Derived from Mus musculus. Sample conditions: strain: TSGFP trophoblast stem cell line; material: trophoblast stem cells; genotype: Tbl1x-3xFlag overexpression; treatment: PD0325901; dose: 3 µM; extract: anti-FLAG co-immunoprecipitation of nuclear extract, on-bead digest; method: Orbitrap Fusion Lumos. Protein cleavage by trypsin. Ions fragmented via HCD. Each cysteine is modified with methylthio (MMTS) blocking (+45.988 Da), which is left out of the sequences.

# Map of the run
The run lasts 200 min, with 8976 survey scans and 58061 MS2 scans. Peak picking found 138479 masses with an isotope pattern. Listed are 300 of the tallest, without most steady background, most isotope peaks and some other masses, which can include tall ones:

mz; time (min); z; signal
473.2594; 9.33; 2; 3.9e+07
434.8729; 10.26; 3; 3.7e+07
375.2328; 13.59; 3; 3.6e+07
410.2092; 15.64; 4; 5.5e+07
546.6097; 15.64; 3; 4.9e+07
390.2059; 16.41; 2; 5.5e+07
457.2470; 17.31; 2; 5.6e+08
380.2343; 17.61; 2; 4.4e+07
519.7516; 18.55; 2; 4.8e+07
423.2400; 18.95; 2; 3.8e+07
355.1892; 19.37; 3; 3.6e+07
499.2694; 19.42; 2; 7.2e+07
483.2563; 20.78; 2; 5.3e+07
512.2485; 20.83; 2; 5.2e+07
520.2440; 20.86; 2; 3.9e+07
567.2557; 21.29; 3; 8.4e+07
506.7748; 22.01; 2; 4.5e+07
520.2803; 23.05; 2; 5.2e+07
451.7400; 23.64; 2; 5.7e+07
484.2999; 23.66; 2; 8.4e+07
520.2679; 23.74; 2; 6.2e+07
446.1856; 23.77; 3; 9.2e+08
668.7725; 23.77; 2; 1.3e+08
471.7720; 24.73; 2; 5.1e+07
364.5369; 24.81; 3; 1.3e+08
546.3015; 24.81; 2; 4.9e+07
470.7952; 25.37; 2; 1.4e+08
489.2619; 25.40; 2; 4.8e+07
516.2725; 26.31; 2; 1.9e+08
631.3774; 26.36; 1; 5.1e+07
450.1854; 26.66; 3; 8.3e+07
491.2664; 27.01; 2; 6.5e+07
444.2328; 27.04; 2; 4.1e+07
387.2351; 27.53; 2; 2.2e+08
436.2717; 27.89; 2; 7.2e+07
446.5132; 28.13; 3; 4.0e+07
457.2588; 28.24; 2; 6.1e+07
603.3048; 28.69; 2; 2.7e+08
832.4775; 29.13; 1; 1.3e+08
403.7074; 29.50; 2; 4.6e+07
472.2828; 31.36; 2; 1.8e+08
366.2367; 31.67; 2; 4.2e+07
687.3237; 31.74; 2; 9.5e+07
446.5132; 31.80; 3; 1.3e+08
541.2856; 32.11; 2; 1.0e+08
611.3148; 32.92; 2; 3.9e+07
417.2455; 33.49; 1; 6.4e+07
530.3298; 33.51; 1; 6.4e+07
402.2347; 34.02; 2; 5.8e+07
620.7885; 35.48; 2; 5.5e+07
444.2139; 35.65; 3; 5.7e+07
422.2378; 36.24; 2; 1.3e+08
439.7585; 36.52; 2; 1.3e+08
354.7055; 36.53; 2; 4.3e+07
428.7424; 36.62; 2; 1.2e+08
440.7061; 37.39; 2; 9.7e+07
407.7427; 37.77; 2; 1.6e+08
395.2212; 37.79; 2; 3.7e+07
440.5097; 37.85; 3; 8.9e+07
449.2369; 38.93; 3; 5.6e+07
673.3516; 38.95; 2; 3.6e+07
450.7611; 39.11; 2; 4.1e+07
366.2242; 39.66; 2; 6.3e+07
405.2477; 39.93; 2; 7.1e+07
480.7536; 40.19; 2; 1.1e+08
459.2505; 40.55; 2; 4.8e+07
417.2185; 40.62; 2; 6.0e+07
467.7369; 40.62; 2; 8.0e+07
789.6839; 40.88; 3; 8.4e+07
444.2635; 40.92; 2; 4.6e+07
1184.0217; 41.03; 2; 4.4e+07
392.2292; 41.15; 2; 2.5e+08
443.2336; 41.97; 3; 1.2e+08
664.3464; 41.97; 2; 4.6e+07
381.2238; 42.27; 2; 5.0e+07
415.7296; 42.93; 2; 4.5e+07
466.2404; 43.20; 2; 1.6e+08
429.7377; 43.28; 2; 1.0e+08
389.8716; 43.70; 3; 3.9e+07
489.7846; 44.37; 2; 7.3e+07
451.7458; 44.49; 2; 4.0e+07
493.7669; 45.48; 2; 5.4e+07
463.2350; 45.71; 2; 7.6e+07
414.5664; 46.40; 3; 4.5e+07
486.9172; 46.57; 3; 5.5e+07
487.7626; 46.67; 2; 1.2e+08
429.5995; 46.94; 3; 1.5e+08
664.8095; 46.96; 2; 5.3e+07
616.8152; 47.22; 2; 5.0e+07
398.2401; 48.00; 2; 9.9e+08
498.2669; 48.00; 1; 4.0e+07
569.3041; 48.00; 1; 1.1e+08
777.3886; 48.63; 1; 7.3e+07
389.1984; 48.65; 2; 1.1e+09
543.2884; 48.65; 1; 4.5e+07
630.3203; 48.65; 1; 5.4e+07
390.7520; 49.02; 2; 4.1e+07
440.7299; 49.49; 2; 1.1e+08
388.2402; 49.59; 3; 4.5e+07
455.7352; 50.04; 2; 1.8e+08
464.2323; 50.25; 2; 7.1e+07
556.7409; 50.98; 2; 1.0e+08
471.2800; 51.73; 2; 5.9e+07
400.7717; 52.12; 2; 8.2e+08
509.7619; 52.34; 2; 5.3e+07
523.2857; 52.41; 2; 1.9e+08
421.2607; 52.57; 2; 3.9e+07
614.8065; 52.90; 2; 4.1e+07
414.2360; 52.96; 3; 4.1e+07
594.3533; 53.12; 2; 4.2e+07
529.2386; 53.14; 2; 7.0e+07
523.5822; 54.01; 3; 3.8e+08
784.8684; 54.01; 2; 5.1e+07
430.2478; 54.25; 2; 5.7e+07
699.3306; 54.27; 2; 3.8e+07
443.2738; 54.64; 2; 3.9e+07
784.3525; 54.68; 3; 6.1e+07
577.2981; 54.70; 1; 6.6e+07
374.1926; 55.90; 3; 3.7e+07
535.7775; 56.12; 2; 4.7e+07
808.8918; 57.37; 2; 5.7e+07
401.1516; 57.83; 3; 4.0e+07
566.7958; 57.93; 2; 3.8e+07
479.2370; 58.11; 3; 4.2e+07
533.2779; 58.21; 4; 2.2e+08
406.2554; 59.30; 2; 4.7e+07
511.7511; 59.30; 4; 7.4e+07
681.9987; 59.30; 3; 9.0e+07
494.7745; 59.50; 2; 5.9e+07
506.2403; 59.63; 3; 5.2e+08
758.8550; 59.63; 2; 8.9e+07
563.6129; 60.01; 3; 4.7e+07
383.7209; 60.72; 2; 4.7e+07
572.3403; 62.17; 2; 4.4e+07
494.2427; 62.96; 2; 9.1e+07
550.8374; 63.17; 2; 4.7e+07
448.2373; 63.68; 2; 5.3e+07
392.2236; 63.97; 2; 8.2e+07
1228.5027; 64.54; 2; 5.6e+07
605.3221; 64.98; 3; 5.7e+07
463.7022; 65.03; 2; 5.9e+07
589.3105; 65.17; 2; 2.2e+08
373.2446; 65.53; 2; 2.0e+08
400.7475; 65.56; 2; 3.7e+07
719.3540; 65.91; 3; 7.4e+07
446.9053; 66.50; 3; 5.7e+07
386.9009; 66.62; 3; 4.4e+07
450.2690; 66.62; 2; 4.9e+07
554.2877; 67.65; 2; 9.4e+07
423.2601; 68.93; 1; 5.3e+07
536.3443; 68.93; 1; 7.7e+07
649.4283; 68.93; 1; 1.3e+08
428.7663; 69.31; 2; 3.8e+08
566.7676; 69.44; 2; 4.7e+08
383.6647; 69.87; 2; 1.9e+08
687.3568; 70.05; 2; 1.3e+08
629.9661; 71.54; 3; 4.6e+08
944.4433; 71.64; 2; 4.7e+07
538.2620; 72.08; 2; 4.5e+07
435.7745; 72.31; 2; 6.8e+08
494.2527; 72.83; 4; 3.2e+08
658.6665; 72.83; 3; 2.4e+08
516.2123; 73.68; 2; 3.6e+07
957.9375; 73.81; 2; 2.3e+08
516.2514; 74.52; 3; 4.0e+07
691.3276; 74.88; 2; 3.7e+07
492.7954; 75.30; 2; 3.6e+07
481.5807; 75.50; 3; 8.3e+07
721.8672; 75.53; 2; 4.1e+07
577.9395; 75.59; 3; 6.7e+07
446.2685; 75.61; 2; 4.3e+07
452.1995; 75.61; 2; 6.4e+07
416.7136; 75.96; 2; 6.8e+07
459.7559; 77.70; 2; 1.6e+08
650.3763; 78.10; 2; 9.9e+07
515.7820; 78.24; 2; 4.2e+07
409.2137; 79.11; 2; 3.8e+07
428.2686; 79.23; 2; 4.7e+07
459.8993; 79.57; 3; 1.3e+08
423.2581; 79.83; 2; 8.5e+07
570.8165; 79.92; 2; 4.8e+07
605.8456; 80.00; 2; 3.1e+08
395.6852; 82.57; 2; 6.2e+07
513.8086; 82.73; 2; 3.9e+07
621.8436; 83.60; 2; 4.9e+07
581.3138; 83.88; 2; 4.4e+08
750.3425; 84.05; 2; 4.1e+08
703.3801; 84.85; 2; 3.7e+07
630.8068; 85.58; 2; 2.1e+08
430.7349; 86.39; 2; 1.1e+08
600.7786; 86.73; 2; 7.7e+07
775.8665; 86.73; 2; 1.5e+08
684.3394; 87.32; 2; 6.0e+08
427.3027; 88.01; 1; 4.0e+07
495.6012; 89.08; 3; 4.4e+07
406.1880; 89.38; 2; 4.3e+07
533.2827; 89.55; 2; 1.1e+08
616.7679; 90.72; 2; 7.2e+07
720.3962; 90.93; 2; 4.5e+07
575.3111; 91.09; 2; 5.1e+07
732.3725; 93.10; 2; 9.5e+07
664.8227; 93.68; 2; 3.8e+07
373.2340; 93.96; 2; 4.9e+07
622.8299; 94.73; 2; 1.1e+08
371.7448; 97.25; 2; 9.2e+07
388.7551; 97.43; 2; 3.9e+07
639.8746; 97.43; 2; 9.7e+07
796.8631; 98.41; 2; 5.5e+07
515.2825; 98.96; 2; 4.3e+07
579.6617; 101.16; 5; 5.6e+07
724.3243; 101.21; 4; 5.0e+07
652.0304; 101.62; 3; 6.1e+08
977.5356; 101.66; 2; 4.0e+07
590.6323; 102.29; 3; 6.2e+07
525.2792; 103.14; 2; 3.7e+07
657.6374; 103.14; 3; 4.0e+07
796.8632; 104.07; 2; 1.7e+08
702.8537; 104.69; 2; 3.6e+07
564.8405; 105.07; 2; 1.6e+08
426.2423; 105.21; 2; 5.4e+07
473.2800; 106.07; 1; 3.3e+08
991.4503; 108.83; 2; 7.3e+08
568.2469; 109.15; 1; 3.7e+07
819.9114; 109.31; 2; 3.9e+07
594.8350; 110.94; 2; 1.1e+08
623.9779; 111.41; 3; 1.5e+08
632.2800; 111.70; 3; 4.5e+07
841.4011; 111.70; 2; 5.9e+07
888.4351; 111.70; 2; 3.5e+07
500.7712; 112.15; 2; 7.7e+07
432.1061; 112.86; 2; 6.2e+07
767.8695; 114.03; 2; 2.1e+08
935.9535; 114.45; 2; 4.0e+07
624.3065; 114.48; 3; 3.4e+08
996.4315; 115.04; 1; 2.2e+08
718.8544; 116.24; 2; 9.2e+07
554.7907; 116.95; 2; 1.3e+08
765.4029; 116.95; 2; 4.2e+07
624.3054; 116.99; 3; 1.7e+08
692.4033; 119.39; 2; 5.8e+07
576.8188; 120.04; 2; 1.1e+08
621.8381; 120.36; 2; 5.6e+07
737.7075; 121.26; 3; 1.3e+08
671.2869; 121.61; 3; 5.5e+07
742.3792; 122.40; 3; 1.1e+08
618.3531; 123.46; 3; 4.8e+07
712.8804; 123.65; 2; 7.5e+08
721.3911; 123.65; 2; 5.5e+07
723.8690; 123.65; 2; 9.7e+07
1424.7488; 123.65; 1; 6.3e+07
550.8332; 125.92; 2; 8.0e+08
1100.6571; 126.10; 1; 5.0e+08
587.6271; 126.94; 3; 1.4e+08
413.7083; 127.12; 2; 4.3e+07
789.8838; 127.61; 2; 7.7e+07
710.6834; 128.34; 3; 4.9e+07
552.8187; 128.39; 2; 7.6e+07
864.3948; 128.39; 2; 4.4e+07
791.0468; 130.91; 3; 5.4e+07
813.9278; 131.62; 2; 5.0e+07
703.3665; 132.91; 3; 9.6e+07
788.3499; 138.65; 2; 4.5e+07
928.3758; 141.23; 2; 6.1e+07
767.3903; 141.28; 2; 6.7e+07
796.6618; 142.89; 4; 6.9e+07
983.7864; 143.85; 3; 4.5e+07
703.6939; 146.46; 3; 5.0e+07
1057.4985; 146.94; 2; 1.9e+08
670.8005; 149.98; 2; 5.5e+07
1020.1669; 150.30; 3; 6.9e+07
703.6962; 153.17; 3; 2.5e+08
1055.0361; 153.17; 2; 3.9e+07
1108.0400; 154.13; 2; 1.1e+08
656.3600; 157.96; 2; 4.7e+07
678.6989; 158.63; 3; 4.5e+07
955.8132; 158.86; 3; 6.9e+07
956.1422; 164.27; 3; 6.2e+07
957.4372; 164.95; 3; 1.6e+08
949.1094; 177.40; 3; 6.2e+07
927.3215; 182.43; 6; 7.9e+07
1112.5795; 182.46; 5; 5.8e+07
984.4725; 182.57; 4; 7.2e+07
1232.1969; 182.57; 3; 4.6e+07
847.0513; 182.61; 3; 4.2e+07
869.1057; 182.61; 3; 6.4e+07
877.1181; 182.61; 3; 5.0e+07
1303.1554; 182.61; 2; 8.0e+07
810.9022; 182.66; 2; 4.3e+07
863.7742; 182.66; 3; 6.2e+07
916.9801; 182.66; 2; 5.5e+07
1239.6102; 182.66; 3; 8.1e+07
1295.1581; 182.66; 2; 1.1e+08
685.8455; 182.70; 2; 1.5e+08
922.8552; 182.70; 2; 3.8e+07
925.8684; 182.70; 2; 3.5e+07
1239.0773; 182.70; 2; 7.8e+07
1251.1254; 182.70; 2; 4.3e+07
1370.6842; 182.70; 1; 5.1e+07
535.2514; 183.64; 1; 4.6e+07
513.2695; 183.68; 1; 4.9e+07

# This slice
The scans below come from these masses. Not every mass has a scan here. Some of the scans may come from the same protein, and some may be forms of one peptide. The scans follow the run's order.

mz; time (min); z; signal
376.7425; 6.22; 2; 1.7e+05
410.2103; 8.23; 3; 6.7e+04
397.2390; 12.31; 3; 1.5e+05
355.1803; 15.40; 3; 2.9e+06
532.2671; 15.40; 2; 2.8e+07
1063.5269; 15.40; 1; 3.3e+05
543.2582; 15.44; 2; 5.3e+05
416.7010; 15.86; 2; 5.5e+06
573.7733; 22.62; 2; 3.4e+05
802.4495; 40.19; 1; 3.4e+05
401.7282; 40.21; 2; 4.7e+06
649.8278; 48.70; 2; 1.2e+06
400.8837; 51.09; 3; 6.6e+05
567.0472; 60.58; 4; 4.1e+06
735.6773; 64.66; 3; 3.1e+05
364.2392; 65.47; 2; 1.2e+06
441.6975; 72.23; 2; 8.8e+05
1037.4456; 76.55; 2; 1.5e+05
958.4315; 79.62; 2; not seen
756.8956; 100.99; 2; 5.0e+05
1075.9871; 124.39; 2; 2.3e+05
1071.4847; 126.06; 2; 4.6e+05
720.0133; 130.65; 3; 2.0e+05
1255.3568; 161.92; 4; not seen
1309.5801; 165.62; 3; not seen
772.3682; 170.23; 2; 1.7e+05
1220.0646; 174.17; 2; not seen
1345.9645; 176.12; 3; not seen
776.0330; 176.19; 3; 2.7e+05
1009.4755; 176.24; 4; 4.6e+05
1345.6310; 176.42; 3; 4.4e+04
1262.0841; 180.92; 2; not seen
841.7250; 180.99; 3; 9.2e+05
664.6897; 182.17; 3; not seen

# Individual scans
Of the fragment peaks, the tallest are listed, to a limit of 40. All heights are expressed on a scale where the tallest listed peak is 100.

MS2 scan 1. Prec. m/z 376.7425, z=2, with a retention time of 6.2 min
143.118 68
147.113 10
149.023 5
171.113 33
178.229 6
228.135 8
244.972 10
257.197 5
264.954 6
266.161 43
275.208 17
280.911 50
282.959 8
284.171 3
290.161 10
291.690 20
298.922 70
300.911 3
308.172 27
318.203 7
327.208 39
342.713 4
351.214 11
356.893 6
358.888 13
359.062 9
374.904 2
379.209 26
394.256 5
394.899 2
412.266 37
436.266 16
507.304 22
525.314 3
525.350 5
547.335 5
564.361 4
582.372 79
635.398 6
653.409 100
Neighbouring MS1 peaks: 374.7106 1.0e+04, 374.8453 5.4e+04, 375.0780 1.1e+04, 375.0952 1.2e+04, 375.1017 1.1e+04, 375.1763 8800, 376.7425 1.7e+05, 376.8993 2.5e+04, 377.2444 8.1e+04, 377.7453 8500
Likeliest peptide: VAGIHKK
Confidence: firm
Alternatives: none close
From: Large ribosomal subunit protein eL13 (Rpl13, P47963)
Annotated peaks: {"653.409": "y6", "582.372": "y5", "143.118": "a2", "266.161": "int(HK)", "327.208": "y6 2+", "412.266": "y3", "171.113": "b2", "308.172": "int(GIH)", "379.209": "int(AGIH)", "291.690": "y5 2+", "275.208": "y2", "436.266": "int(GIHK)", "147.113": "y1", "228.135": "b3", "525.350": "y4", "257.197": "y2-H2O", "394.256": "y3-H2O"}

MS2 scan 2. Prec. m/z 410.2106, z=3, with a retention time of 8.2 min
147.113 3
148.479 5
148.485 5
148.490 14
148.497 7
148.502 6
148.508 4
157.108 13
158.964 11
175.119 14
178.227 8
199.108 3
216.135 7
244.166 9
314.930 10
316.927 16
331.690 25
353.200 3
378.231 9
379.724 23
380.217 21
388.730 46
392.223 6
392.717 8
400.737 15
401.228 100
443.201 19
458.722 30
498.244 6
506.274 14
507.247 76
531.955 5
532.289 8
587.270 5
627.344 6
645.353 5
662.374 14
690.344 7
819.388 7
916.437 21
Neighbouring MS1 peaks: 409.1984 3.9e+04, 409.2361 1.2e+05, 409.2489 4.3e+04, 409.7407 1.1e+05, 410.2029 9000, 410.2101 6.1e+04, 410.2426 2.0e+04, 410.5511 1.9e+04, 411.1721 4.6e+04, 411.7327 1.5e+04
Likeliest peptide: SKPPEEEERK
Confidence: firm
Alternatives: none close
From: Integrator complex subunit 13 (IntS13, Q8QZV7)
Annotated peaks: {"507.247": "y8 2+", "458.722": "y7 2+", "916.437": "y7", "216.135": "b2", "819.388": "y6", "690.344": "y5", "392.223": "b4-H2O", "498.244": "y8-H2O 2+", "147.113": "y1", "199.108": "b2-NH3"}

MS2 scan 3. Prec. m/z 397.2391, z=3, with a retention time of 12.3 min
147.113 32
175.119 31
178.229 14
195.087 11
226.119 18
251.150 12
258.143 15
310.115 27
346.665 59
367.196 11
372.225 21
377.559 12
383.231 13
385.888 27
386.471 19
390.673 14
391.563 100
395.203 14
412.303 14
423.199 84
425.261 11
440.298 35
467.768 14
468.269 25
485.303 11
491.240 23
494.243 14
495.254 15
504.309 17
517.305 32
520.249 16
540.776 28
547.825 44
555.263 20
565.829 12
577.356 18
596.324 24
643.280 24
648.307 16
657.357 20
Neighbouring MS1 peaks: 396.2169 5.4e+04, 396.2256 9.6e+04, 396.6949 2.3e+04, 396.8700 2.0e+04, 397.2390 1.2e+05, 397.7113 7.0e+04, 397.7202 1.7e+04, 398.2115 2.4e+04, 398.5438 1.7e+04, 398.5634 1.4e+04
Likeliest peptide: RVALHQGRPR
Confidence: firm
Alternatives: none close
From: Pre-mRNA-splicing factor SYF1 (Xab2, Q9DCD2)
Annotated peaks: {"391.563": "parent-NH3 3+", "440.298": "b4", "517.305": "y9 2+", "175.119": "y1", "468.269": "y4-NH3", "596.324": "y5-NH3", "577.356": "b5", "412.303": "a4", "467.768": "y8 2+", "367.196": "y6-NH3 2+"}

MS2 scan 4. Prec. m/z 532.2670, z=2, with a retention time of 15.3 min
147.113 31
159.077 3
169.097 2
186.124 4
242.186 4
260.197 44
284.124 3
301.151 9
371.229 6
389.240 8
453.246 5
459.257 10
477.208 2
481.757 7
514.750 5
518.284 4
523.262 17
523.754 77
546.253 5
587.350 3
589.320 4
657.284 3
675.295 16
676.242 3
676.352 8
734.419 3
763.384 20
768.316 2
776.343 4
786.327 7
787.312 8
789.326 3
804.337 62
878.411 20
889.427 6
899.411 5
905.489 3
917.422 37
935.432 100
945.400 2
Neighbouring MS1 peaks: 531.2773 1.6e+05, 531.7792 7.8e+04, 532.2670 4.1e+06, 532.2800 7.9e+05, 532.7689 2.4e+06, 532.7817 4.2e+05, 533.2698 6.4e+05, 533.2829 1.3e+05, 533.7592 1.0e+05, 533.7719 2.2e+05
Likeliest peptide: KGDSSAEELK
Confidence: firm
Alternatives: none close
From: Large ribosomal subunit protein eL13 (Rpl13, P47963)
Annotated peaks: {"935.432": "y9", "523.754": "parent-NH3 2+", "804.337": "b8", "260.197": "y2", "917.422": "b9", "147.113": "y1", "763.384": "y7", "878.411": "y8", "523.262": "parent-H2O 2+", "675.295": "b7", "301.151": "b3", "787.312": "b8-NH3", "389.240": "y3", "676.352": "y6", "786.327": "b8-H2O", "889.427": "a9", "371.229": "y3-H2O", "546.253": "b6", "899.411": "b9-H2O", "589.320": "y5", "776.343": "a8", "242.186": "y2-H2O", "186.124": "b2", "518.284": "y4", "284.124": "b3-NH3", "657.284": "b7-H2O", "169.097": "b2-NH3"}
Looks chimeric with: TGGNFKPSQK (2+), giving b2 159.077, y4 459.257, b5 477.208, y5 587.350, y6 734.419, y8 905.489

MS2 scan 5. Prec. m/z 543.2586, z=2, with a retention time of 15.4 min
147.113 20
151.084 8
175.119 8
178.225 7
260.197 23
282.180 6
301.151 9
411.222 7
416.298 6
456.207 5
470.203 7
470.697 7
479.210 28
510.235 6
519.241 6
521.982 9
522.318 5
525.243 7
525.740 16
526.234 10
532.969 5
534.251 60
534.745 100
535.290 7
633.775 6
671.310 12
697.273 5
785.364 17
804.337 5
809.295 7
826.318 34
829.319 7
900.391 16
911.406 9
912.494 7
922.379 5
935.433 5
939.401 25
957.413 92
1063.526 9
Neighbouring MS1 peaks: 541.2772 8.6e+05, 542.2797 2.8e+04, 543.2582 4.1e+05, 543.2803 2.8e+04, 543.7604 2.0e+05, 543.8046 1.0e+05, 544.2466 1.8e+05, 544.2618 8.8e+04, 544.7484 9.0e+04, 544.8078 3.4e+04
Relative to scan 4, this peptide measures about 21.98 Da heavier. Shared peaks include scan 4's b3, y1 and y2. Moved by the same mass: scan 4's b8 to 826.318, b9 to 939.401, y3 to 411.222, y7 to 785.364, y8 to 900.391.
Likeliest peptide: KGDSSAEELK and a sodium ion in place of a proton (+21.982 Da), position not fixed by the fragments
Confidence: good
Alternatives: none close
From: Large ribosomal subunit protein eL13 (Rpl13, P47963)
Annotated peaks: {"534.745": "parent-NH3 2+", "957.413": "y9", "534.251": "parent-H2O 2+", "826.318": "b8", "479.210": "y9 2+", "939.401": "b9", "260.197": "y2", "147.113": "y1", "785.364": "y7", "900.391": "y8", "911.406": "a9", "301.151": "b3", "470.697": "y9-NH3 2+", "411.222": "y3", "470.203": "b9 2+", "809.295": "b8-NH3", "922.379": "b9-NH3"}

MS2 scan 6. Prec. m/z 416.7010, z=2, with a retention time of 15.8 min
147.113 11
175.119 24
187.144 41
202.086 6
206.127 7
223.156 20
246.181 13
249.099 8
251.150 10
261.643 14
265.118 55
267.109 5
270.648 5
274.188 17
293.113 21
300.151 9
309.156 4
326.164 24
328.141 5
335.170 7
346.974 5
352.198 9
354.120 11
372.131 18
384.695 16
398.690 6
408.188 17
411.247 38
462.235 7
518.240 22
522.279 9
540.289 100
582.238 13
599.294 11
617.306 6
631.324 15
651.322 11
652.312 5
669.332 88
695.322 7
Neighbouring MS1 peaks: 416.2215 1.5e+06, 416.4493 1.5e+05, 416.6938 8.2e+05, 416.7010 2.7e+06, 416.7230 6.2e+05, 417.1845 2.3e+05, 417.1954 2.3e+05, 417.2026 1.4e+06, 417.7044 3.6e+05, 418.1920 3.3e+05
Likeliest peptide: none found

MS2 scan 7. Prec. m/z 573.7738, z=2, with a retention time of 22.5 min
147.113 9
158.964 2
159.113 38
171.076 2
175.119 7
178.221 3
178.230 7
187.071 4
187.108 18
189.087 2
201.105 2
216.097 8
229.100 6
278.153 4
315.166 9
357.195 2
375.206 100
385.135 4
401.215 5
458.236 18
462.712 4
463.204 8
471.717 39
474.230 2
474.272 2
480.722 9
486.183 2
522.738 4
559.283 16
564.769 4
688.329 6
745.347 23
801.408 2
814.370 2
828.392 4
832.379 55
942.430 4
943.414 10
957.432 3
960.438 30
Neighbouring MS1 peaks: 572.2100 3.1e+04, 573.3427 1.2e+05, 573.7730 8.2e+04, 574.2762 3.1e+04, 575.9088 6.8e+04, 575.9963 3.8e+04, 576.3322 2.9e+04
Likeliest peptide: SVQSGETGPER
Confidence: firm
Alternatives: none close
From: BEN domain-containing protein 4 (Bend4, P86174)
Annotated peaks: {"832.379": "y8", "471.717": "y9-H2O 2+", "159.113": "a2", "960.438": "y9", "745.347": "y7", "458.236": "y4", "187.108": "b2", "559.283": "y5", "943.414": "y9-NH3", "480.722": "y9 2+", "315.166": "b3", "216.097": "int(QS)", "175.119": "y1", "688.329": "y6", "401.215": "y3", "942.430": "y9-H2O", "187.071": "int(GE)", "564.769": "parent-H2O 2+", "814.370": "y8-H2O"}

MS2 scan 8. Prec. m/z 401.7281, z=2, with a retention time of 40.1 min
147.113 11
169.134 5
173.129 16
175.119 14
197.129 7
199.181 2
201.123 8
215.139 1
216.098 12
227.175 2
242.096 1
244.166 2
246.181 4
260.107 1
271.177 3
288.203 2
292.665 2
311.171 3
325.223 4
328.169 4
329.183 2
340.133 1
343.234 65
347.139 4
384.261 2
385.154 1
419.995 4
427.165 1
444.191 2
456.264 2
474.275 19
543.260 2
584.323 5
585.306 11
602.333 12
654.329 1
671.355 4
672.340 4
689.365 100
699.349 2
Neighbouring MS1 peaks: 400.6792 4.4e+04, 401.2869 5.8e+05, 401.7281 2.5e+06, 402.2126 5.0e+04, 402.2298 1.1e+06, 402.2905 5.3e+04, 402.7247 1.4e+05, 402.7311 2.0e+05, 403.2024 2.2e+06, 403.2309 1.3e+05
Likeliest peptide: ISQMPVK
Confidence: firm
Alternatives: none close
From: BTB/POZ domain-containing protein KCTD5 (Kctd5, Q8VC57)
Annotated peaks: {"689.365": "y6", "343.234": "y3", "474.275": "y4", "173.129": "a2", "602.333": "y5", "216.098": "int(SQ)", "147.113": "y1", "585.306": "y5-NH3", "201.123": "b2", "197.129": "int(PV)", "169.134": "int(PV-CO)", "347.139": "int(SQM)", "328.169": "int(MPV)", "672.340": "y6-NH3", "671.355": "y6-H2O", "325.223": "y3-H2O", "246.181": "y2", "311.171": "b3-H2O", "444.191": "int(SQMP)", "456.264": "y4-H2O", "329.183": "b3", "260.107": "int(QM)"}

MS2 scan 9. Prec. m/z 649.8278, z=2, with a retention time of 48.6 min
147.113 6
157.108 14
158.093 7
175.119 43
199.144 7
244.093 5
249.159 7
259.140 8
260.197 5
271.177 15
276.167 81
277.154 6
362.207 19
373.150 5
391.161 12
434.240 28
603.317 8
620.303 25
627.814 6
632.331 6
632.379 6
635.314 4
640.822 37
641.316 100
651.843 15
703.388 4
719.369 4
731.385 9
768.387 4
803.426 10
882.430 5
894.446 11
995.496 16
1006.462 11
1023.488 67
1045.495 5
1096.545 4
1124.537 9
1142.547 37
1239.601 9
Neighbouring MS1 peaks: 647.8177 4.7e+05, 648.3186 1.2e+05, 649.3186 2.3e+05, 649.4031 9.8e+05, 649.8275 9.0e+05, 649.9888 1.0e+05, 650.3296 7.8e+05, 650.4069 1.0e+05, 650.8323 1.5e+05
Likeliest peptide: RPYNSIYETR
Confidence: firm
Alternatives: none close
From: Pre-mRNA-splicing factor SLU7 (Slu7, Q8BHJ9)
Annotated peaks: {"641.316": "parent-NH3 2+", "276.167": "y2", "1023.488": "b8", "175.119": "y1", "640.822": "parent-H2O 2+", "1142.547": "y9", "995.496": "a8", "157.108": "y1-H2O", "1006.462": "b8-NH3", "894.446": "b7", "1124.537": "b9", "731.385": "b6", "259.140": "y2-NH3", "158.093": "y1-NH3", "249.159": "int(IY-CO)", "277.154": "int(IY)", "1045.495": "y8", "882.430": "y7", "1096.545": "a9", "703.388": "a6", "768.387": "y6"}

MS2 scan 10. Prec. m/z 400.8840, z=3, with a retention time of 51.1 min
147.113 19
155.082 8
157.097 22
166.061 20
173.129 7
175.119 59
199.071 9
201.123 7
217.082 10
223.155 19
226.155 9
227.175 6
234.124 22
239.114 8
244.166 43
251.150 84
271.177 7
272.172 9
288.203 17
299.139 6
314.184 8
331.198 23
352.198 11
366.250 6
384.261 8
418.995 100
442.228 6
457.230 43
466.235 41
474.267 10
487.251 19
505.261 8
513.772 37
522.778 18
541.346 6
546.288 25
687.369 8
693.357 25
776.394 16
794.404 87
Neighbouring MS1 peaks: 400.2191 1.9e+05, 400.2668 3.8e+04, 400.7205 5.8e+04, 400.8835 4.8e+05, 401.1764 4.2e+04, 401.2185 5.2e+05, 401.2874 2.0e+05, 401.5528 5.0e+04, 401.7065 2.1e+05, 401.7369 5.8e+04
Likeliest peptide: GVLHTFSQSPK
Confidence: firm
Alternatives: none close
From: Transcriptional repressor p66 alpha (Gatad2a, Q8CHY6)
Annotated peaks: {"794.404": "y7", "251.150": "int(LH)", "457.230": "y8-H2O 2+", "244.166": "y2", "466.235": "y8 2+", "513.772": "y9-H2O 2+", "546.288": "y5", "693.357": "y6", "331.198": "y3", "157.097": "b2", "223.155": "int(LH-CO)", "147.113": "y1", "522.778": "y9 2+", "776.394": "y7-H2O", "352.198": "int(LHT)", "226.155": "y2-H2O", "239.114": "int(HT)", "442.228": "y4-NH3"}

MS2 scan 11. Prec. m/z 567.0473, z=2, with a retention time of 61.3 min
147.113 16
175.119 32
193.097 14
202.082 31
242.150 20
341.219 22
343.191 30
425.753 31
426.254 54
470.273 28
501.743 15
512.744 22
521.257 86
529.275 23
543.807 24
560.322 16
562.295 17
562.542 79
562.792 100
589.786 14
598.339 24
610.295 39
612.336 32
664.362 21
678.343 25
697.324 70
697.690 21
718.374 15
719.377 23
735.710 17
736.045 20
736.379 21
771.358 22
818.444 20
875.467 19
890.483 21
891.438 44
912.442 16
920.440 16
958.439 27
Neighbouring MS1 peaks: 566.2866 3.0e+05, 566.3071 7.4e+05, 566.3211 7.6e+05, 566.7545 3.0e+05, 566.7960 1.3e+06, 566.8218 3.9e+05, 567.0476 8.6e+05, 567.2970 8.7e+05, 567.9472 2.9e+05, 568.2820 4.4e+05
Likeliest peptide: none found

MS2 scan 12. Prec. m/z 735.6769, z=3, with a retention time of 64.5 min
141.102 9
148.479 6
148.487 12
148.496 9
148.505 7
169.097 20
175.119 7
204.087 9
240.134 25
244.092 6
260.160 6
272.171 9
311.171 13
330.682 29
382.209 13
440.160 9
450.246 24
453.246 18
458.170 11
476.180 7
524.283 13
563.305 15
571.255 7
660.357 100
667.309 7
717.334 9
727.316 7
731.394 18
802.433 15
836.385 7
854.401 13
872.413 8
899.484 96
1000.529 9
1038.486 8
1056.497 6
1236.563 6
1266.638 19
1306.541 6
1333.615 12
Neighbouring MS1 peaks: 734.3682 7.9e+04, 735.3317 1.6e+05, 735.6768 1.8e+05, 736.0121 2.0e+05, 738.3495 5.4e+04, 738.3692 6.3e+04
Likeliest peptide: APAAAAASSSSPSCTPAAPPGHPR
Confidence: good
Alternatives: none close
From: BEN domain-containing protein 4 (Bend4, P86174)
Annotated peaks: {"660.357": "y6", "899.484": "y9", "330.682": "y6 2+", "240.134": "b3", "450.246": "y9 2+", "169.097": "b2", "731.394": "y7", "453.246": "b6", "802.433": "y8", "563.305": "y5", "382.209": "b5", "311.171": "b4", "854.401": "b11-H2O", "524.283": "b7", "1333.615": "y13", "1000.529": "y10", "272.171": "y2", "141.102": "a2", "872.413": "b11", "1038.486": "b13-H2O", "175.119": "y1", "667.309": "y13 2+", "1306.541": "b15", "1056.497": "b13", "1236.563": "y12"}

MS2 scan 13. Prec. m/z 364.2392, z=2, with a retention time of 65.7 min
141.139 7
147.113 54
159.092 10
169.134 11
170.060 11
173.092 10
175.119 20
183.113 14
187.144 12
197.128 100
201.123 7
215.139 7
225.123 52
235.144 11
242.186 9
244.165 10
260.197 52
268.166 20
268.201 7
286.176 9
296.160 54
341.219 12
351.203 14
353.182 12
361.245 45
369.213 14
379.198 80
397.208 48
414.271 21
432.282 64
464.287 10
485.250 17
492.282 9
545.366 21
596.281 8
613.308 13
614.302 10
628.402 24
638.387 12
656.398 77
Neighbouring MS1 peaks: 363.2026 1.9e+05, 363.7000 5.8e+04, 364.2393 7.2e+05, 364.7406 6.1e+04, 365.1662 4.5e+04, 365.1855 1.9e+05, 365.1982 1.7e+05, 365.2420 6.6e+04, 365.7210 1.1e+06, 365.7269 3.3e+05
Likeliest peptide: VPLGTLK
Confidence: fair
Alternatives: VPSAILK (speculative)
From: ATPase MORC2A (Morc2a, Q69ZX6), if the peptide is right
Annotated peaks (first sequence): {"197.128": "b2", "147.113": "y1", "260.197": "y2", "361.245": "y3", "628.402": "y6", "268.166": "int(PLG)", "369.213": "int(PLGT)", "169.134": "a2", "242.186": "y2-H2O", "201.123": "y4-NH3 2+"}

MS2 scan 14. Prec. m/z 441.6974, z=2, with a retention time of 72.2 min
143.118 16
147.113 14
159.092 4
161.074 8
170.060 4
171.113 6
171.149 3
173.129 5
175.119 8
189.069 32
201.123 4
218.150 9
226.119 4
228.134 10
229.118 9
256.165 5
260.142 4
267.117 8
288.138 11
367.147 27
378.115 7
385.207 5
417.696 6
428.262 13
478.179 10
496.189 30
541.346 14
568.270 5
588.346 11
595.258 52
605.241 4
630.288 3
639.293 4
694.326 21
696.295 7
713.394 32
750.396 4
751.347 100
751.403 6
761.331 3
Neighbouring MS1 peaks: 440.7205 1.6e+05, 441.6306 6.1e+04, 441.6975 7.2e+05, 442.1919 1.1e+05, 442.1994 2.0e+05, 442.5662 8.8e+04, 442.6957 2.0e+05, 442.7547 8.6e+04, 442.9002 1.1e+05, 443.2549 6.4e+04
Likeliest peptide: MGVVECAK
Confidence: firm
Alternatives: none close
From: Proliferation-associated protein 2G4 (Pa2g4, P50580)
Annotated peaks: {"751.347": "y7", "595.258": "y5", "189.069": "b2", "496.189": "y4", "367.147": "y3", "694.326": "y6", "147.113": "y1", "288.138": "b3", "478.179": "y4-H2O", "218.150": "y2", "229.118": "int(VE)", "161.074": "a2", "378.115": "int(VEC)", "256.165": "int(GVV)", "385.207": "int(GVVE)", "201.123": "y2-NH3", "260.142": "a3"}

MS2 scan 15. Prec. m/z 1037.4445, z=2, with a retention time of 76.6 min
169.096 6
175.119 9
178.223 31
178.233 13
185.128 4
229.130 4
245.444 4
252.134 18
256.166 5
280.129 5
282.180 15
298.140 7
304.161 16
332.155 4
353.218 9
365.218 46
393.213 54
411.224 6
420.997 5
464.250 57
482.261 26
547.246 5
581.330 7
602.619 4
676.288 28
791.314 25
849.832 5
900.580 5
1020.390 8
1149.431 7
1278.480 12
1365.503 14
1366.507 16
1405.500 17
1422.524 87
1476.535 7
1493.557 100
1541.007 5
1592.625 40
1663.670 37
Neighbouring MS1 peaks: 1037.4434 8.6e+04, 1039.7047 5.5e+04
Likeliest peptide: EPALAVAGSEENDDENEER
Confidence: firm
Alternatives: none close
From: Peptidylprolyl isomerase domain and WD repeat-containing protein 1 (Ppwd1, Q8CEC6)
Annotated peaks: {"1493.557": "y13", "1422.524": "y12", "464.250": "b5-H2O", "393.213": "b4-H2O", "1592.625": "y14", "1663.670": "y15", "676.288": "y5", "482.261": "b5", "791.314": "y6", "1405.500": "y12-NH3", "304.161": "y2", "1366.507": "y11 13C", "282.180": "int(PAL)", "1365.503": "y11", "1278.480": "y10", "353.218": "int(PALA)", "175.119": "y1", "1020.390": "y8", "1149.431": "y9", "1476.535": "y13-NH3", "581.330": "b6", "298.140": "b3", "169.096": "int(PA)", "411.224": "b4", "280.129": "b3-H2O", "256.166": "int(ALA)", "547.246": "y4", "185.128": "int(AL)"}

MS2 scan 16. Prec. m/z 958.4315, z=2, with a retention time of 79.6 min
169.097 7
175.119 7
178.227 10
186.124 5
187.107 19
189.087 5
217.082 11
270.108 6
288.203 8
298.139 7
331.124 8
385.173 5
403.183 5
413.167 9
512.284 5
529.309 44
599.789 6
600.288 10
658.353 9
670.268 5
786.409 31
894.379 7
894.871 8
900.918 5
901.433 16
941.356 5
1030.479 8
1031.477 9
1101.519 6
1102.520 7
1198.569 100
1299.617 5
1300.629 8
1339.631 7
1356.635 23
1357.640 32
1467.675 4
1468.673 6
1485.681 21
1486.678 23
Likeliest peptide: no confident match

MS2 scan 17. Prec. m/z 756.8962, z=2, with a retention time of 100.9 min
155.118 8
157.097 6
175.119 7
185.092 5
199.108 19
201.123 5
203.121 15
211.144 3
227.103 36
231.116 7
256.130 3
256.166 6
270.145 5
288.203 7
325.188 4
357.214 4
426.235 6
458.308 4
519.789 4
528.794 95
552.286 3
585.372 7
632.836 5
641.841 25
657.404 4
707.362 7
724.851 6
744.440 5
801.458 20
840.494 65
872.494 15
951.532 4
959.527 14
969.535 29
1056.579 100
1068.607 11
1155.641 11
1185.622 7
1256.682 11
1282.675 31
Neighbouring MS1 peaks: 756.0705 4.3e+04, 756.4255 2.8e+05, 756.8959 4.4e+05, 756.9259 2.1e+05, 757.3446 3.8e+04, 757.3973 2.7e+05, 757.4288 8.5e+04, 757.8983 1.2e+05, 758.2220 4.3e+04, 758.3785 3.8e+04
Likeliest peptide: VMPEPSAGSAQGLLR
Confidence: firm
Alternatives: none close
From: Transcriptional repressor p66 alpha (Gatad2a, Q8CHY6)
Annotated peaks: {"1056.579": "y11", "528.794": "y11 2+", "227.103": "int(PE)", "1282.675": "y13", "641.841": "y13 2+", "801.458": "y8", "199.108": "int(PE-CO)", "872.494": "y9", "203.121": "a2", "959.527": "y10", "231.116": "b2", "1185.622": "y12", "175.119": "y1", "288.203": "y2", "707.362": "y14 2+", "157.097": "int(PS-CO)", "744.440": "y7", "185.092": "int(PS)", "632.836": "y13-H2O 2+", "519.789": "y11-H2O 2+", "458.308": "y4", "657.404": "y6", "256.130": "int(PSA)"}

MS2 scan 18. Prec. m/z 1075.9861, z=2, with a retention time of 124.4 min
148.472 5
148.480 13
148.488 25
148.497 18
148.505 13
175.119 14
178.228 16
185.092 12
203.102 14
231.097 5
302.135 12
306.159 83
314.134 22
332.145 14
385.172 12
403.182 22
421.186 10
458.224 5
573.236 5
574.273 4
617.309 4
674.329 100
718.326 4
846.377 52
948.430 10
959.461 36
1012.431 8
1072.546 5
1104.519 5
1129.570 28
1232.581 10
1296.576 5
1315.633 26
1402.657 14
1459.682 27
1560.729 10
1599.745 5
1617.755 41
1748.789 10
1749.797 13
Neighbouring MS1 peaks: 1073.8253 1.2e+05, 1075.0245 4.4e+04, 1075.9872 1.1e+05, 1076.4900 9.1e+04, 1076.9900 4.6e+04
Likeliest peptide: TTEAMGTGSGEGLLGDGPVDMR
Confidence: firm
Alternatives: none close
From: Transcriptional repressor p66 alpha (Gatad2a, Q8CHY6)
Annotated peaks: {"674.329": "y6", "306.159": "y2", "846.377": "y8", "1617.755": "y17", "959.461": "y9", "1129.570": "y11", "1459.682": "y15", "1315.633": "y13", "314.134": "b3-H2O", "403.182": "b4", "175.119": "y1", "1402.657": "y14", "332.145": "b3", "203.102": "b2", "1749.797": "y18 13C", "302.135": "int(TEA)", "385.172": "b4-H2O", "185.092": "b2-H2O", "1560.729": "y16", "1748.789": "y18", "421.186": "y3", "1072.546": "y10", "1599.745": "y17-H2O", "231.097": "int(TE)", "573.236": "b6-H2O", "617.309": "y5"}

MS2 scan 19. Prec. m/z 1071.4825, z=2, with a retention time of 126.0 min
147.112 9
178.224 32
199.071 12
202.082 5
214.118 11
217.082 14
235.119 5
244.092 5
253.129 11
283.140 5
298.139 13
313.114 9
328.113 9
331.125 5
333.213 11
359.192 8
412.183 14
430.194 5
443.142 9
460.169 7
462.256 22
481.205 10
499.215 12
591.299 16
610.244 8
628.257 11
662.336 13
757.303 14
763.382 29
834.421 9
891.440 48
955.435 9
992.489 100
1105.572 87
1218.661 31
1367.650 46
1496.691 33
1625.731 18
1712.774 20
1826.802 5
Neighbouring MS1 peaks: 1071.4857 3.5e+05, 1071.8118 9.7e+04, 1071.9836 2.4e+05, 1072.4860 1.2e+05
Likeliest peptide: ESVNSEECIITGATAEESVK
Confidence: firm
Alternatives: none close
From: Pre-mRNA-splicing factor SLU7 (Slu7, Q8BHJ9)
Annotated peaks: {"992.489": "y10", "1105.572": "y11", "891.440": "y9", "1367.650": "y13", "1496.691": "y14", "1218.661": "y12", "763.382": "y7", "462.256": "y4", "1712.774": "y16", "1625.731": "y15", "591.299": "y5", "757.303": "b7-H2O", "217.082": "b2", "412.183": "b4-H2O", "662.336": "y6", "298.139": "b3-H2O", "199.071": "b2-H2O", "499.215": "b5-H2O", "628.257": "b6-H2O", "214.118": "int(VN)", "333.213": "y3", "147.112": "y1", "834.421": "y8", "313.114": "int(NSE-H2O)", "460.169": "int(NSEE)", "202.082": "int(NS)", "331.125": "int(NSE)", "1826.802": "y17", "430.194": "b4"}

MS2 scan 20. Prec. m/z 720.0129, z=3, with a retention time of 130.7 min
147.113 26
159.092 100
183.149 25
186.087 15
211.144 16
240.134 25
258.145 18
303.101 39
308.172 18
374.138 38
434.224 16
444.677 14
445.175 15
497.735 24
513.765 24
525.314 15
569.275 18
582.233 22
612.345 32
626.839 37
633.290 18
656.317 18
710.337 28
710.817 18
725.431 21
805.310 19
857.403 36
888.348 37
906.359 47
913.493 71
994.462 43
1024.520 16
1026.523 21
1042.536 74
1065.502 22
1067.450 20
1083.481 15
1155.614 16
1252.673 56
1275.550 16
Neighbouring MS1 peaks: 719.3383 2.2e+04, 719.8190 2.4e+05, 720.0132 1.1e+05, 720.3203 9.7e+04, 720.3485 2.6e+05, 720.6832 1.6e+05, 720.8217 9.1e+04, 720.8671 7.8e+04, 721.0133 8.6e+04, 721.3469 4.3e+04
Likeliest peptide: VAHSFNCTPIEGMLSHQLK
Confidence: firm
Alternatives: none close
From: Proliferation-associated protein 2G4 (Pa2g4, P50580)
Annotated peaks: {"1042.536": "y9", "913.493": "y8", "1252.673": "y11", "906.359": "b8", "994.462": "y17 2+", "626.839": "y11 2+", "888.348": "b8-H2O", "612.345": "y5", "147.113": "y1", "183.149": "int(PI-CO)", "725.431": "y6", "805.310": "b7", "656.317": "b6", "308.172": "b3", "1024.520": "y9-H2O", "211.144": "int(PI)", "1155.614": "y10", "445.175": "b8-NH3 2+", "525.314": "y4", "444.677": "b8-H2O 2+"}

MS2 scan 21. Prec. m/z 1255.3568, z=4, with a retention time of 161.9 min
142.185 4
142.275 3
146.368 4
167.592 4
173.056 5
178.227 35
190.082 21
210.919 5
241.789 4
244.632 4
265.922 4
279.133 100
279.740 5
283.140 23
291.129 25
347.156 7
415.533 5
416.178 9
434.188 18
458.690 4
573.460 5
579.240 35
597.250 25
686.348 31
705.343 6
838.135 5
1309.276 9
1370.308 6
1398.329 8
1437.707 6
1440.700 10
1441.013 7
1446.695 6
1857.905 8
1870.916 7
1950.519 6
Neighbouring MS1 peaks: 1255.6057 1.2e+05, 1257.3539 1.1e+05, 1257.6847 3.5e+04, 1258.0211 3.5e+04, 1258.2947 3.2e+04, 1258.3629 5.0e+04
Likeliest peptide: no reliable match

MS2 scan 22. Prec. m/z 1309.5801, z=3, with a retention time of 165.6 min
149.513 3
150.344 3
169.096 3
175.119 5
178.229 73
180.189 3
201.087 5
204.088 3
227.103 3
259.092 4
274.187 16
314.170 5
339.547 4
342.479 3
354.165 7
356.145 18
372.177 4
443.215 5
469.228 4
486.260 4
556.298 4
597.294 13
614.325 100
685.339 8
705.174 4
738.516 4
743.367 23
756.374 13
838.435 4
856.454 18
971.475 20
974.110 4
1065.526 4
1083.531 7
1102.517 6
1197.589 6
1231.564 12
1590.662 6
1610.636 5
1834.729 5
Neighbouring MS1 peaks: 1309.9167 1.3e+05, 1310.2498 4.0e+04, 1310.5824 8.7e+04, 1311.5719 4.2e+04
Likeliest peptide: EELAELAQQANPEEIQLGEDEDEDEMDLEPNEVR
Confidence: firm
Alternatives: none close
From: Pre-mRNA-splicing factor SYF1 (Xab2, Q9DCD2)
Annotated peaks: {"614.325": "y5", "743.367": "y6", "971.475": "y8", "356.145": "int(PEE)", "856.454": "y7", "274.187": "y2", "756.374": "b7", "597.294": "y5-NH3", "1231.564": "y10", "685.339": "b6", "1083.531": "b10", "354.165": "b3-H2O", "1197.589": "b11", "1102.517": "y9", "1590.662": "y13", "1834.729": "y15", "175.119": "y1", "443.215": "b4", "201.087": "int(AE)", "314.170": "int(ELA)", "469.228": "int(PEEI)", "1065.526": "b10-H2O", "259.092": "b2", "838.435": "y7-H2O", "372.177": "b3", "227.103": "int(PE)"}

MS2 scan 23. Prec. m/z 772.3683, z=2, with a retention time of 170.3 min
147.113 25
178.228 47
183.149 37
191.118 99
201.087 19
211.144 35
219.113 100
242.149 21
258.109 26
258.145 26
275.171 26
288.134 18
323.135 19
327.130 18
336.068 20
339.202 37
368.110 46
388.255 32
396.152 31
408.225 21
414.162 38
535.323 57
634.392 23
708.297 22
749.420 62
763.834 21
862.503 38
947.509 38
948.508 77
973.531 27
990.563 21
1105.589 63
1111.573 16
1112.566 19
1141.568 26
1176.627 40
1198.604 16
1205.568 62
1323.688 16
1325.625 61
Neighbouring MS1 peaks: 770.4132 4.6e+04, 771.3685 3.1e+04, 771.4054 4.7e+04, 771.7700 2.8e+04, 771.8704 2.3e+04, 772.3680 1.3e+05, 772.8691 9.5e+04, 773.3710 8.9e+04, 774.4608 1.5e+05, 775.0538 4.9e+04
Likeliest peptide: AFCADQLDVFLQK
Confidence: firm
Alternatives: none close
From: RNA-binding protein 27 (Rbm27, Q5SFM8)
Annotated peaks: {"219.113": "b2", "191.118": "a2", "1105.589": "y9", "749.420": "y6", "1325.625": "y11", "535.323": "y4", "368.110": "b3", "1176.627": "y10", "862.503": "y7", "388.255": "y3", "973.531": "y8-NH3", "258.145": "y2-NH3", "275.171": "y2", "147.113": "y1", "634.392": "y5", "242.149": "int(QL)", "990.563": "y8", "336.068": "int(CAD)"}

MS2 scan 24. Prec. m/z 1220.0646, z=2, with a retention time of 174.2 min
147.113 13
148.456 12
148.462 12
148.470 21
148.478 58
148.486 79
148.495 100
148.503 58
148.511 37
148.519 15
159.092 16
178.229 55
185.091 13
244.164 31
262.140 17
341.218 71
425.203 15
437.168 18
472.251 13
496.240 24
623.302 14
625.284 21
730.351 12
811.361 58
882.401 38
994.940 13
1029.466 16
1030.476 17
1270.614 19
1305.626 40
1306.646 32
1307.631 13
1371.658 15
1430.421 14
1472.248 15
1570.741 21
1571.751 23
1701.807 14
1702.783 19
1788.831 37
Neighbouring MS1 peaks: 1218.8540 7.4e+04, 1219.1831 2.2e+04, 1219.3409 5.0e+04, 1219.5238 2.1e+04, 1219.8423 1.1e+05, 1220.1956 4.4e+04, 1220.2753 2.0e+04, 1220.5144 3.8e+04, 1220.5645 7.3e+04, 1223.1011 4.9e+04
Likeliest peptide: YTGDTISMAQTQLFAWEAYDK
Confidence: firm
Alternatives: none close
From: Pre-mRNA-splicing factor SLU7 (Slu7, Q8BHJ9)
Annotated peaks: {"811.361": "y6", "882.401": "y7", "1788.831": "y15", "496.240": "y4", "1571.751": "y13 13C", "1570.741": "y13", "625.284": "y5", "1270.614": "y10", "437.168": "b4", "1030.476": "y8 13C", "262.140": "y2", "1029.466": "y8", "159.092": "immonium W", "1371.658": "y11", "425.203": "y3", "1701.807": "y14", "147.113": "y1"}

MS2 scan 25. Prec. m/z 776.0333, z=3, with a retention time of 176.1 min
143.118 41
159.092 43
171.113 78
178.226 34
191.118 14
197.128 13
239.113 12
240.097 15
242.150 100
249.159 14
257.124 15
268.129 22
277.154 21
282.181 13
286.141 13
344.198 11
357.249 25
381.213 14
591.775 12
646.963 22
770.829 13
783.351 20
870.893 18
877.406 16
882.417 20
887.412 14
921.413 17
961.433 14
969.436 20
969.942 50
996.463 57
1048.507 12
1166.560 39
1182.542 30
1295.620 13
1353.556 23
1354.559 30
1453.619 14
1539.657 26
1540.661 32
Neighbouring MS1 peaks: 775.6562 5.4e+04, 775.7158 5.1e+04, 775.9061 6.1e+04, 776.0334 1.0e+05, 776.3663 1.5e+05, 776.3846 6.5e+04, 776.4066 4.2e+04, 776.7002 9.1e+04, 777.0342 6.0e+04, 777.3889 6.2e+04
Likeliest peptide: GIAFPTSISVNNCVCHFSPLK
Confidence: good
Alternatives: none close
From: Proliferation-associated protein 2G4 (Pa2g4, P50580)
Annotated peaks: {"242.150": "b3", "171.113": "b2", "143.118": "a2", "1540.661": "y13 13C", "1354.559": "y11 13C", "1539.657": "y13", "357.249": "y3", "1353.556": "y11", "268.129": "int(PTS-H2O)", "969.436": "y17 2+", "877.406": "y7", "286.141": "int(PTS)"}

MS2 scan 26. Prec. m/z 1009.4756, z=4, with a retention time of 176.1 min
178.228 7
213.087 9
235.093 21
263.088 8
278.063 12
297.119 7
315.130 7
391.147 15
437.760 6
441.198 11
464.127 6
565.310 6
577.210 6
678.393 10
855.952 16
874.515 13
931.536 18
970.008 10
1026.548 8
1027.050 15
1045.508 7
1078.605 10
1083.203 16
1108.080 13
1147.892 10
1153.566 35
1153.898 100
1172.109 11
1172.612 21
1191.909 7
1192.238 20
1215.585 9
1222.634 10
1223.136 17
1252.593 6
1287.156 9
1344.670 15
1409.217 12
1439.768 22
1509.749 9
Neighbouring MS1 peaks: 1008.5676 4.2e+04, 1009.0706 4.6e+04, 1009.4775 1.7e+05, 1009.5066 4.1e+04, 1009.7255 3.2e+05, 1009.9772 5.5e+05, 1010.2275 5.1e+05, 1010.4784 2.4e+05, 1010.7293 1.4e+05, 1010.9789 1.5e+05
Likeliest peptide: LCQADPDLDSDKDETGAYLIDRDPTYFGPVLNYLR
Confidence: firm
Alternatives: none close
From: BTB/POZ domain-containing protein KCTD5 (Kctd5, Q8VC57)
Annotated peaks: {"1153.898": "y30 3+ 13C", "1153.566": "y30 3+", "1439.768": "y12", "235.093": "a2", "1172.612": "y20 2+ 13C", "1192.238": "y31 3+ 13C", "931.536": "y8", "1223.136": "y21 2+ 13C", "855.952": "y14 2+", "1344.670": "y23 2+", "1027.050": "y17 2+ 13C", "391.147": "b3", "1108.080": "y18 2+", "874.515": "y7", "278.063": "int(CQ)", "1172.109": "y20 2+", "441.198": "int(DPDL)", "1222.634": "y21 2+", "970.008": "y16 2+", "678.393": "y5", "1078.605": "y9", "1287.156": "y22 2+", "1215.585": "y32 3+", "213.087": "int(DP)", "1509.749": "y26 2+", "263.088": "b2", "1026.548": "y17 2+", "315.130": "int(QAD)", "1191.909": "y31 3+", "577.210": "b5", "464.127": "int(CQAD)", "565.310": "y4", "437.760": "y7 2+"}

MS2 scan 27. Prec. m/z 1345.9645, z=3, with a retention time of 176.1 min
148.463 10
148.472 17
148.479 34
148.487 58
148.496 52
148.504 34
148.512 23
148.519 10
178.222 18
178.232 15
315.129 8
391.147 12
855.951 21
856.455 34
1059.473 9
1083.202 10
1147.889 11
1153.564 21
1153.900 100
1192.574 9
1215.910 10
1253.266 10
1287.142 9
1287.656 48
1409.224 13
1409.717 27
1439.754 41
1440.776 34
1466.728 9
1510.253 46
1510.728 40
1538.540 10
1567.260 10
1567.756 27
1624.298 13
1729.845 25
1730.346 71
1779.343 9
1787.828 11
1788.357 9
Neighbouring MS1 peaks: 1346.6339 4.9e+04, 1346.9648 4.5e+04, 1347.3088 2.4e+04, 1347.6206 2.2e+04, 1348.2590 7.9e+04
Likeliest peptide: LCQADPDLDSDKDETGAYLIDRDPTYFGPVLN[Deamidated]YLR
Confidence: tentative
Alternatives: none close
From: BTB/POZ domain-containing protein KCTD5 (Kctd5, Q8VC57), if the peptide is right
Annotated peaks: {"1730.346": "y30 2+", "1287.656": "y22 2+", "1510.253": "y26 2+", "856.455": "y14 2+", "1440.776": "y12", "1409.717": "y24 2+ 13C", "1567.756": "y27 2+", "1624.298": "y28 2+", "1409.224": "y24 2+", "391.147": "b3", "1787.828": "y31 2+", "1466.728": "y25 2+", "1779.343": "y31-NH3 2+"}

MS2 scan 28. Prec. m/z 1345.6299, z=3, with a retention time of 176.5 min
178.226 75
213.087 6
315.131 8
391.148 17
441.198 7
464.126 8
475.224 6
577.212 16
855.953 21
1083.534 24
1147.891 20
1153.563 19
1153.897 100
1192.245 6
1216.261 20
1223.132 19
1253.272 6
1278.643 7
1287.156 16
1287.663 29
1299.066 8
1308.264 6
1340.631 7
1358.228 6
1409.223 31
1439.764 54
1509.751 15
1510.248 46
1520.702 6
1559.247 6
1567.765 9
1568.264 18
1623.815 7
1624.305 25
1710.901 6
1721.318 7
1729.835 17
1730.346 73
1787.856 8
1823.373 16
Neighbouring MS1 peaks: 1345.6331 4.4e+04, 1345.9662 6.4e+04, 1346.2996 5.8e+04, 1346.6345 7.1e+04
Same neutral mass as scan 26, at another charge and at about the same time. The peaks in common include scan 26's b3, b5, y12, y14 2+, y22 2+ and y26 2+.
Likeliest peptide: LCQADPDLDSDKDETGAYLIDRDPTYFGPVLNYLR
Confidence: tentative
Alternatives: none close
From: BTB/POZ domain-containing protein KCTD5 (Kctd5, Q8VC57), if the peptide is right
Annotated peaks: {"1439.764": "y12", "1510.248": "y26 2+ 13C", "1287.663": "y22 2+ 13C", "1624.305": "y28 2+ 13C", "855.953": "y14 2+", "1729.835": "y30 2+", "391.148": "b3", "577.212": "b5", "1287.156": "y22 2+", "1509.751": "y26 2+", "315.131": "int(QAD)", "464.126": "int(CQAD)", "1721.318": "y30-NH3 2+", "441.198": "int(DPDL)", "1623.815": "y28 2+", "1278.643": "y22-NH3 2+", "1710.901": "y14"}

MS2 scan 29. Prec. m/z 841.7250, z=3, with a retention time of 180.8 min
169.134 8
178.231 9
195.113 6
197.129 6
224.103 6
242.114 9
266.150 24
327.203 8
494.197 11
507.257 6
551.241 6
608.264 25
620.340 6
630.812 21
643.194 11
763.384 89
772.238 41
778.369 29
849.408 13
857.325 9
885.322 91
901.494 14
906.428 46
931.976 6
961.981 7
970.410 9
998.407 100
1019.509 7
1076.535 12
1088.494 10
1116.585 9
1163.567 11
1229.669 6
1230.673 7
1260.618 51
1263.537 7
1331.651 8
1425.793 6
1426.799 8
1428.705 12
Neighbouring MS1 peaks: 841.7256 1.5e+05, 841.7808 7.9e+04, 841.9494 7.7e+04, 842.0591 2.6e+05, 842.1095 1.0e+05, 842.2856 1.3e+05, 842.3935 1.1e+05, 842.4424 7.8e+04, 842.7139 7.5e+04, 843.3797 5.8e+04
Likeliest peptide: [Acetyl]-AENHCELLPPAPSGLGAGLGGGLCR
Confidence: firm
Alternatives: none close
From: BTB/POZ domain-containing protein KCTD5 (Kctd5, Q8VC57)
Annotated peaks: {"998.407": "b8", "885.322": "b7", "763.384": "y17 2+", "1260.618": "y14", "906.428": "y10", "772.238": "b6", "778.369": "y8", "608.264": "y6", "266.150": "int(PPA)", "630.812": "y14 2+", "849.408": "y9", "1428.705": "y16", "1076.535": "y12", "494.197": "b4", "643.194": "b5", "1163.567": "y13", "857.325": "a7", "970.410": "a8", "242.114": "int(PSG)", "1331.651": "y15", "1263.537": "b11", "1019.509": "y11", "195.113": "int(PP)", "551.241": "y5", "507.257": "int(PPAPSG)", "224.103": "int(PSG-H2O)", "931.976": "y20-H2O 2+"}

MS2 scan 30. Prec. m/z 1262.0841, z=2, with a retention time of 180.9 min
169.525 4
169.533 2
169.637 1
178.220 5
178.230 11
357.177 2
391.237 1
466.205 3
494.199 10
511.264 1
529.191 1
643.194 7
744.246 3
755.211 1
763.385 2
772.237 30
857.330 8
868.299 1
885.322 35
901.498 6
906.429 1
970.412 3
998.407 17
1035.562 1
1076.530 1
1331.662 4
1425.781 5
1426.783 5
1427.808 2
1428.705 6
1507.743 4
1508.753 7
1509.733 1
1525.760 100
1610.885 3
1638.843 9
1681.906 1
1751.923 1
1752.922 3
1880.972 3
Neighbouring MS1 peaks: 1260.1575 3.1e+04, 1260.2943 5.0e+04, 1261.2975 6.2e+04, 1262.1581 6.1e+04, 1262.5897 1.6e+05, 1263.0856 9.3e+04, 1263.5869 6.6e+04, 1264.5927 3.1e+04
Same neutral mass as scan 29, in a different charge state and at about the same time. Shared peaks include scan 29's b6, b7, b8, y10, y12, y15, y16 and y17 2+.
Likeliest peptide: [Acetyl]-AENHCELLPPAPSGLGAGLGGGLCR
Confidence: good
Alternatives: none close
From: BTB/POZ domain-containing protein KCTD5 (Kctd5, Q8VC57)
Annotated peaks: {"1525.760": "y17", "885.322": "b7", "772.237": "b6", "998.407": "b8", "494.199": "b4", "1638.843": "y18", "857.330": "a7", "643.194": "b5", "1508.753": "y17-H2O 13C", "1428.705": "y16", "1507.743": "y17-H2O", "1331.662": "y15", "744.246": "a6", "466.205": "a4", "1880.972": "y20", "970.412": "a8", "1752.922": "y19 13C", "763.385": "y17 2+", "1076.530": "y12", "1751.923": "y19", "906.429": "y10", "868.299": "b7-NH3", "529.191": "int(HCEL)", "755.211": "b6-NH3"}

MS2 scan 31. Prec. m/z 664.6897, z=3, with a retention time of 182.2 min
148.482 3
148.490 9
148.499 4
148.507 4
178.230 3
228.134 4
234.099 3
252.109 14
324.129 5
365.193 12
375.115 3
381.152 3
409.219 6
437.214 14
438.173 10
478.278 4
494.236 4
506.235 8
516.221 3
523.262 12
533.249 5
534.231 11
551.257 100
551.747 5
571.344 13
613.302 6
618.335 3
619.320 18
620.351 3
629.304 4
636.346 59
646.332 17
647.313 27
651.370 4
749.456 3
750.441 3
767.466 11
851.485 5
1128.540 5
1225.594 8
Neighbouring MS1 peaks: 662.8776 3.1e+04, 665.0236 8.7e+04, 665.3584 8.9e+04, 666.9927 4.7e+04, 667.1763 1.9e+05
Likeliest peptide: KLESIPVPCQTVLDYLK
Confidence: good
Alternatives: none close
From: BEN domain-containing protein 4 (Bend4, P86174)
Annotated peaks: {"571.344": "b5", "767.466": "b7", "1225.594": "y10", "613.302": "y10 2+", "1128.540": "y9", "851.485": "y7", "651.370": "y5", "750.441": "y6", "749.456": "b7-H2O"}

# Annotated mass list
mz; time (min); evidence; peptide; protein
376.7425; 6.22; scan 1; VAGIHKK; Rpl13
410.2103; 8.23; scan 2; SKPPEEEERK; IntS13
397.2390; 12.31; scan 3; RVALHQGRPR; Xab2
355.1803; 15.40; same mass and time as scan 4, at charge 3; KGDSSAEELK; Rpl13
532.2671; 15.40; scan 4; KGDSSAEELK; Rpl13
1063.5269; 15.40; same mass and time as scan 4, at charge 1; KGDSSAEELK; Rpl13
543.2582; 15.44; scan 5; KGDSSAEELK, carrying a sodium ion in place of a proton (+21.982 Da) at an undetermined site; Rpl13
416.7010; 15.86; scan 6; unlabelled; -
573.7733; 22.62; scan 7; SVQSGETGPER; Bend4
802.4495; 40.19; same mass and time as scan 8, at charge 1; ISQMPVK; Kctd5
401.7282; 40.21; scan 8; ISQMPVK; Kctd5
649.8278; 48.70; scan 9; RPYNSIYETR; Slu7
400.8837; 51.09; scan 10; GVLHTFSQSPK; Gatad2a
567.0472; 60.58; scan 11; unlabelled; -
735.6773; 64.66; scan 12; APAAAAASSSSPSCTPAAPPGHPR; Bend4
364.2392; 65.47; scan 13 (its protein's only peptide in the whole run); VPLGTLK (uncertain); Morc2a, if the peptide is right (rests on one peptide)
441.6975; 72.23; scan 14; MGVVECAK; Pa2g4
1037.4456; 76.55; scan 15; EPALAVAGSEENDDENEER; Ppwd1
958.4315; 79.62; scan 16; unlabelled; -
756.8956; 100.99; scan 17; VMPEPSAGSAQGLLR; Gatad2a
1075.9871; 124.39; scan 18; TTEAMGTGSGEGLLGDGPVDMR; Gatad2a
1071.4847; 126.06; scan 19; ESVNSEECIITGATAEESVK; Slu7
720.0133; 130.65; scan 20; VAHSFNCTPIEGMLSHQLK; Pa2g4
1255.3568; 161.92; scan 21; unlabelled; -
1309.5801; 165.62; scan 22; EELAELAQQANPEEIQLGEDEDEDEMDLEPNEVR; Xab2
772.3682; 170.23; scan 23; AFCADQLDVFLQK; Rbm27
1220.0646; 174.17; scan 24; YTGDTISMAQTQLFAWEAYDK; Slu7
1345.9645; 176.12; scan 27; LCQADPDLDSDKDETGAYLIDRDPTYFGPVLN[Deamidated]YLR (only a guess); Kctd5, if the peptide is right
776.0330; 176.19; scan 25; GIAFPTSISVNNCVCHFSPLK; Pa2g4
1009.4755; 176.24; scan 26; LCQADPDLDSDKDETGAYLIDRDPTYFGPVLNYLR; Kctd5
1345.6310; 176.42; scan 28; LCQADPDLDSDKDETGAYLIDRDPTYFGPVLNYLR (uncertain); Kctd5, if the peptide is right
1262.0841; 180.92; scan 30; [Acetyl]-AENHCELLPPAPSGLGAGLGGGLCR; Kctd5
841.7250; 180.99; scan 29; [Acetyl]-AENHCELLPPAPSGLGAGLGGGLCR; Kctd5
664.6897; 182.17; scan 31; KLESIPVPCQTVLDYLK; Bend4

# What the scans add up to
- Scans 1, 4 and 5: 2 peptides of Large ribosomal subunit protein eL13 (Rpl13, P47963). These scans cover residues 83-89 and 136-145 of its 211 residues.
- Scans 3 and 22: 2 peptides of Pre-mRNA-splicing factor SYF1 (Xab2, Q9DCD2). These scans cover residues 363-372 and 805-838 of its 855 residues.
- Scans 7, 12 and 31: 3 peptides of BEN domain-containing protein 4 (Bend4, P86174). These scans cover residues 95-118, 355-371 and 448-458 of its 541 residues.
- Scans 8, 26, 29 and 30: 3 peptides of BTB/POZ domain-containing protein KCTD5 (Kctd5, Q8VC57). These scans cover residues 2-26, 73-107 and 149-155 of its 234 residues. Scans 27 and 28 may belong here too.
- Scans 9, 19 and 24: 3 peptides of Pre-mRNA-splicing factor SLU7 (Slu7, Q8BHJ9). These scans cover residues 317-337, 462-481 and 549-558 of its 585 residues.
- Scans 10, 17 and 18: 3 peptides of Transcriptional repressor p66 alpha (Gatad2a, Q8CHY6). These scans cover residues 46-82 and 537-547 of its 629 residues.
- Scans 14, 20 and 25: 3 peptides of Proliferation-associated protein 2G4 (Pa2g4, P50580). These scans cover residues 73-93, 173-191 and 291-298 of its 394 residues.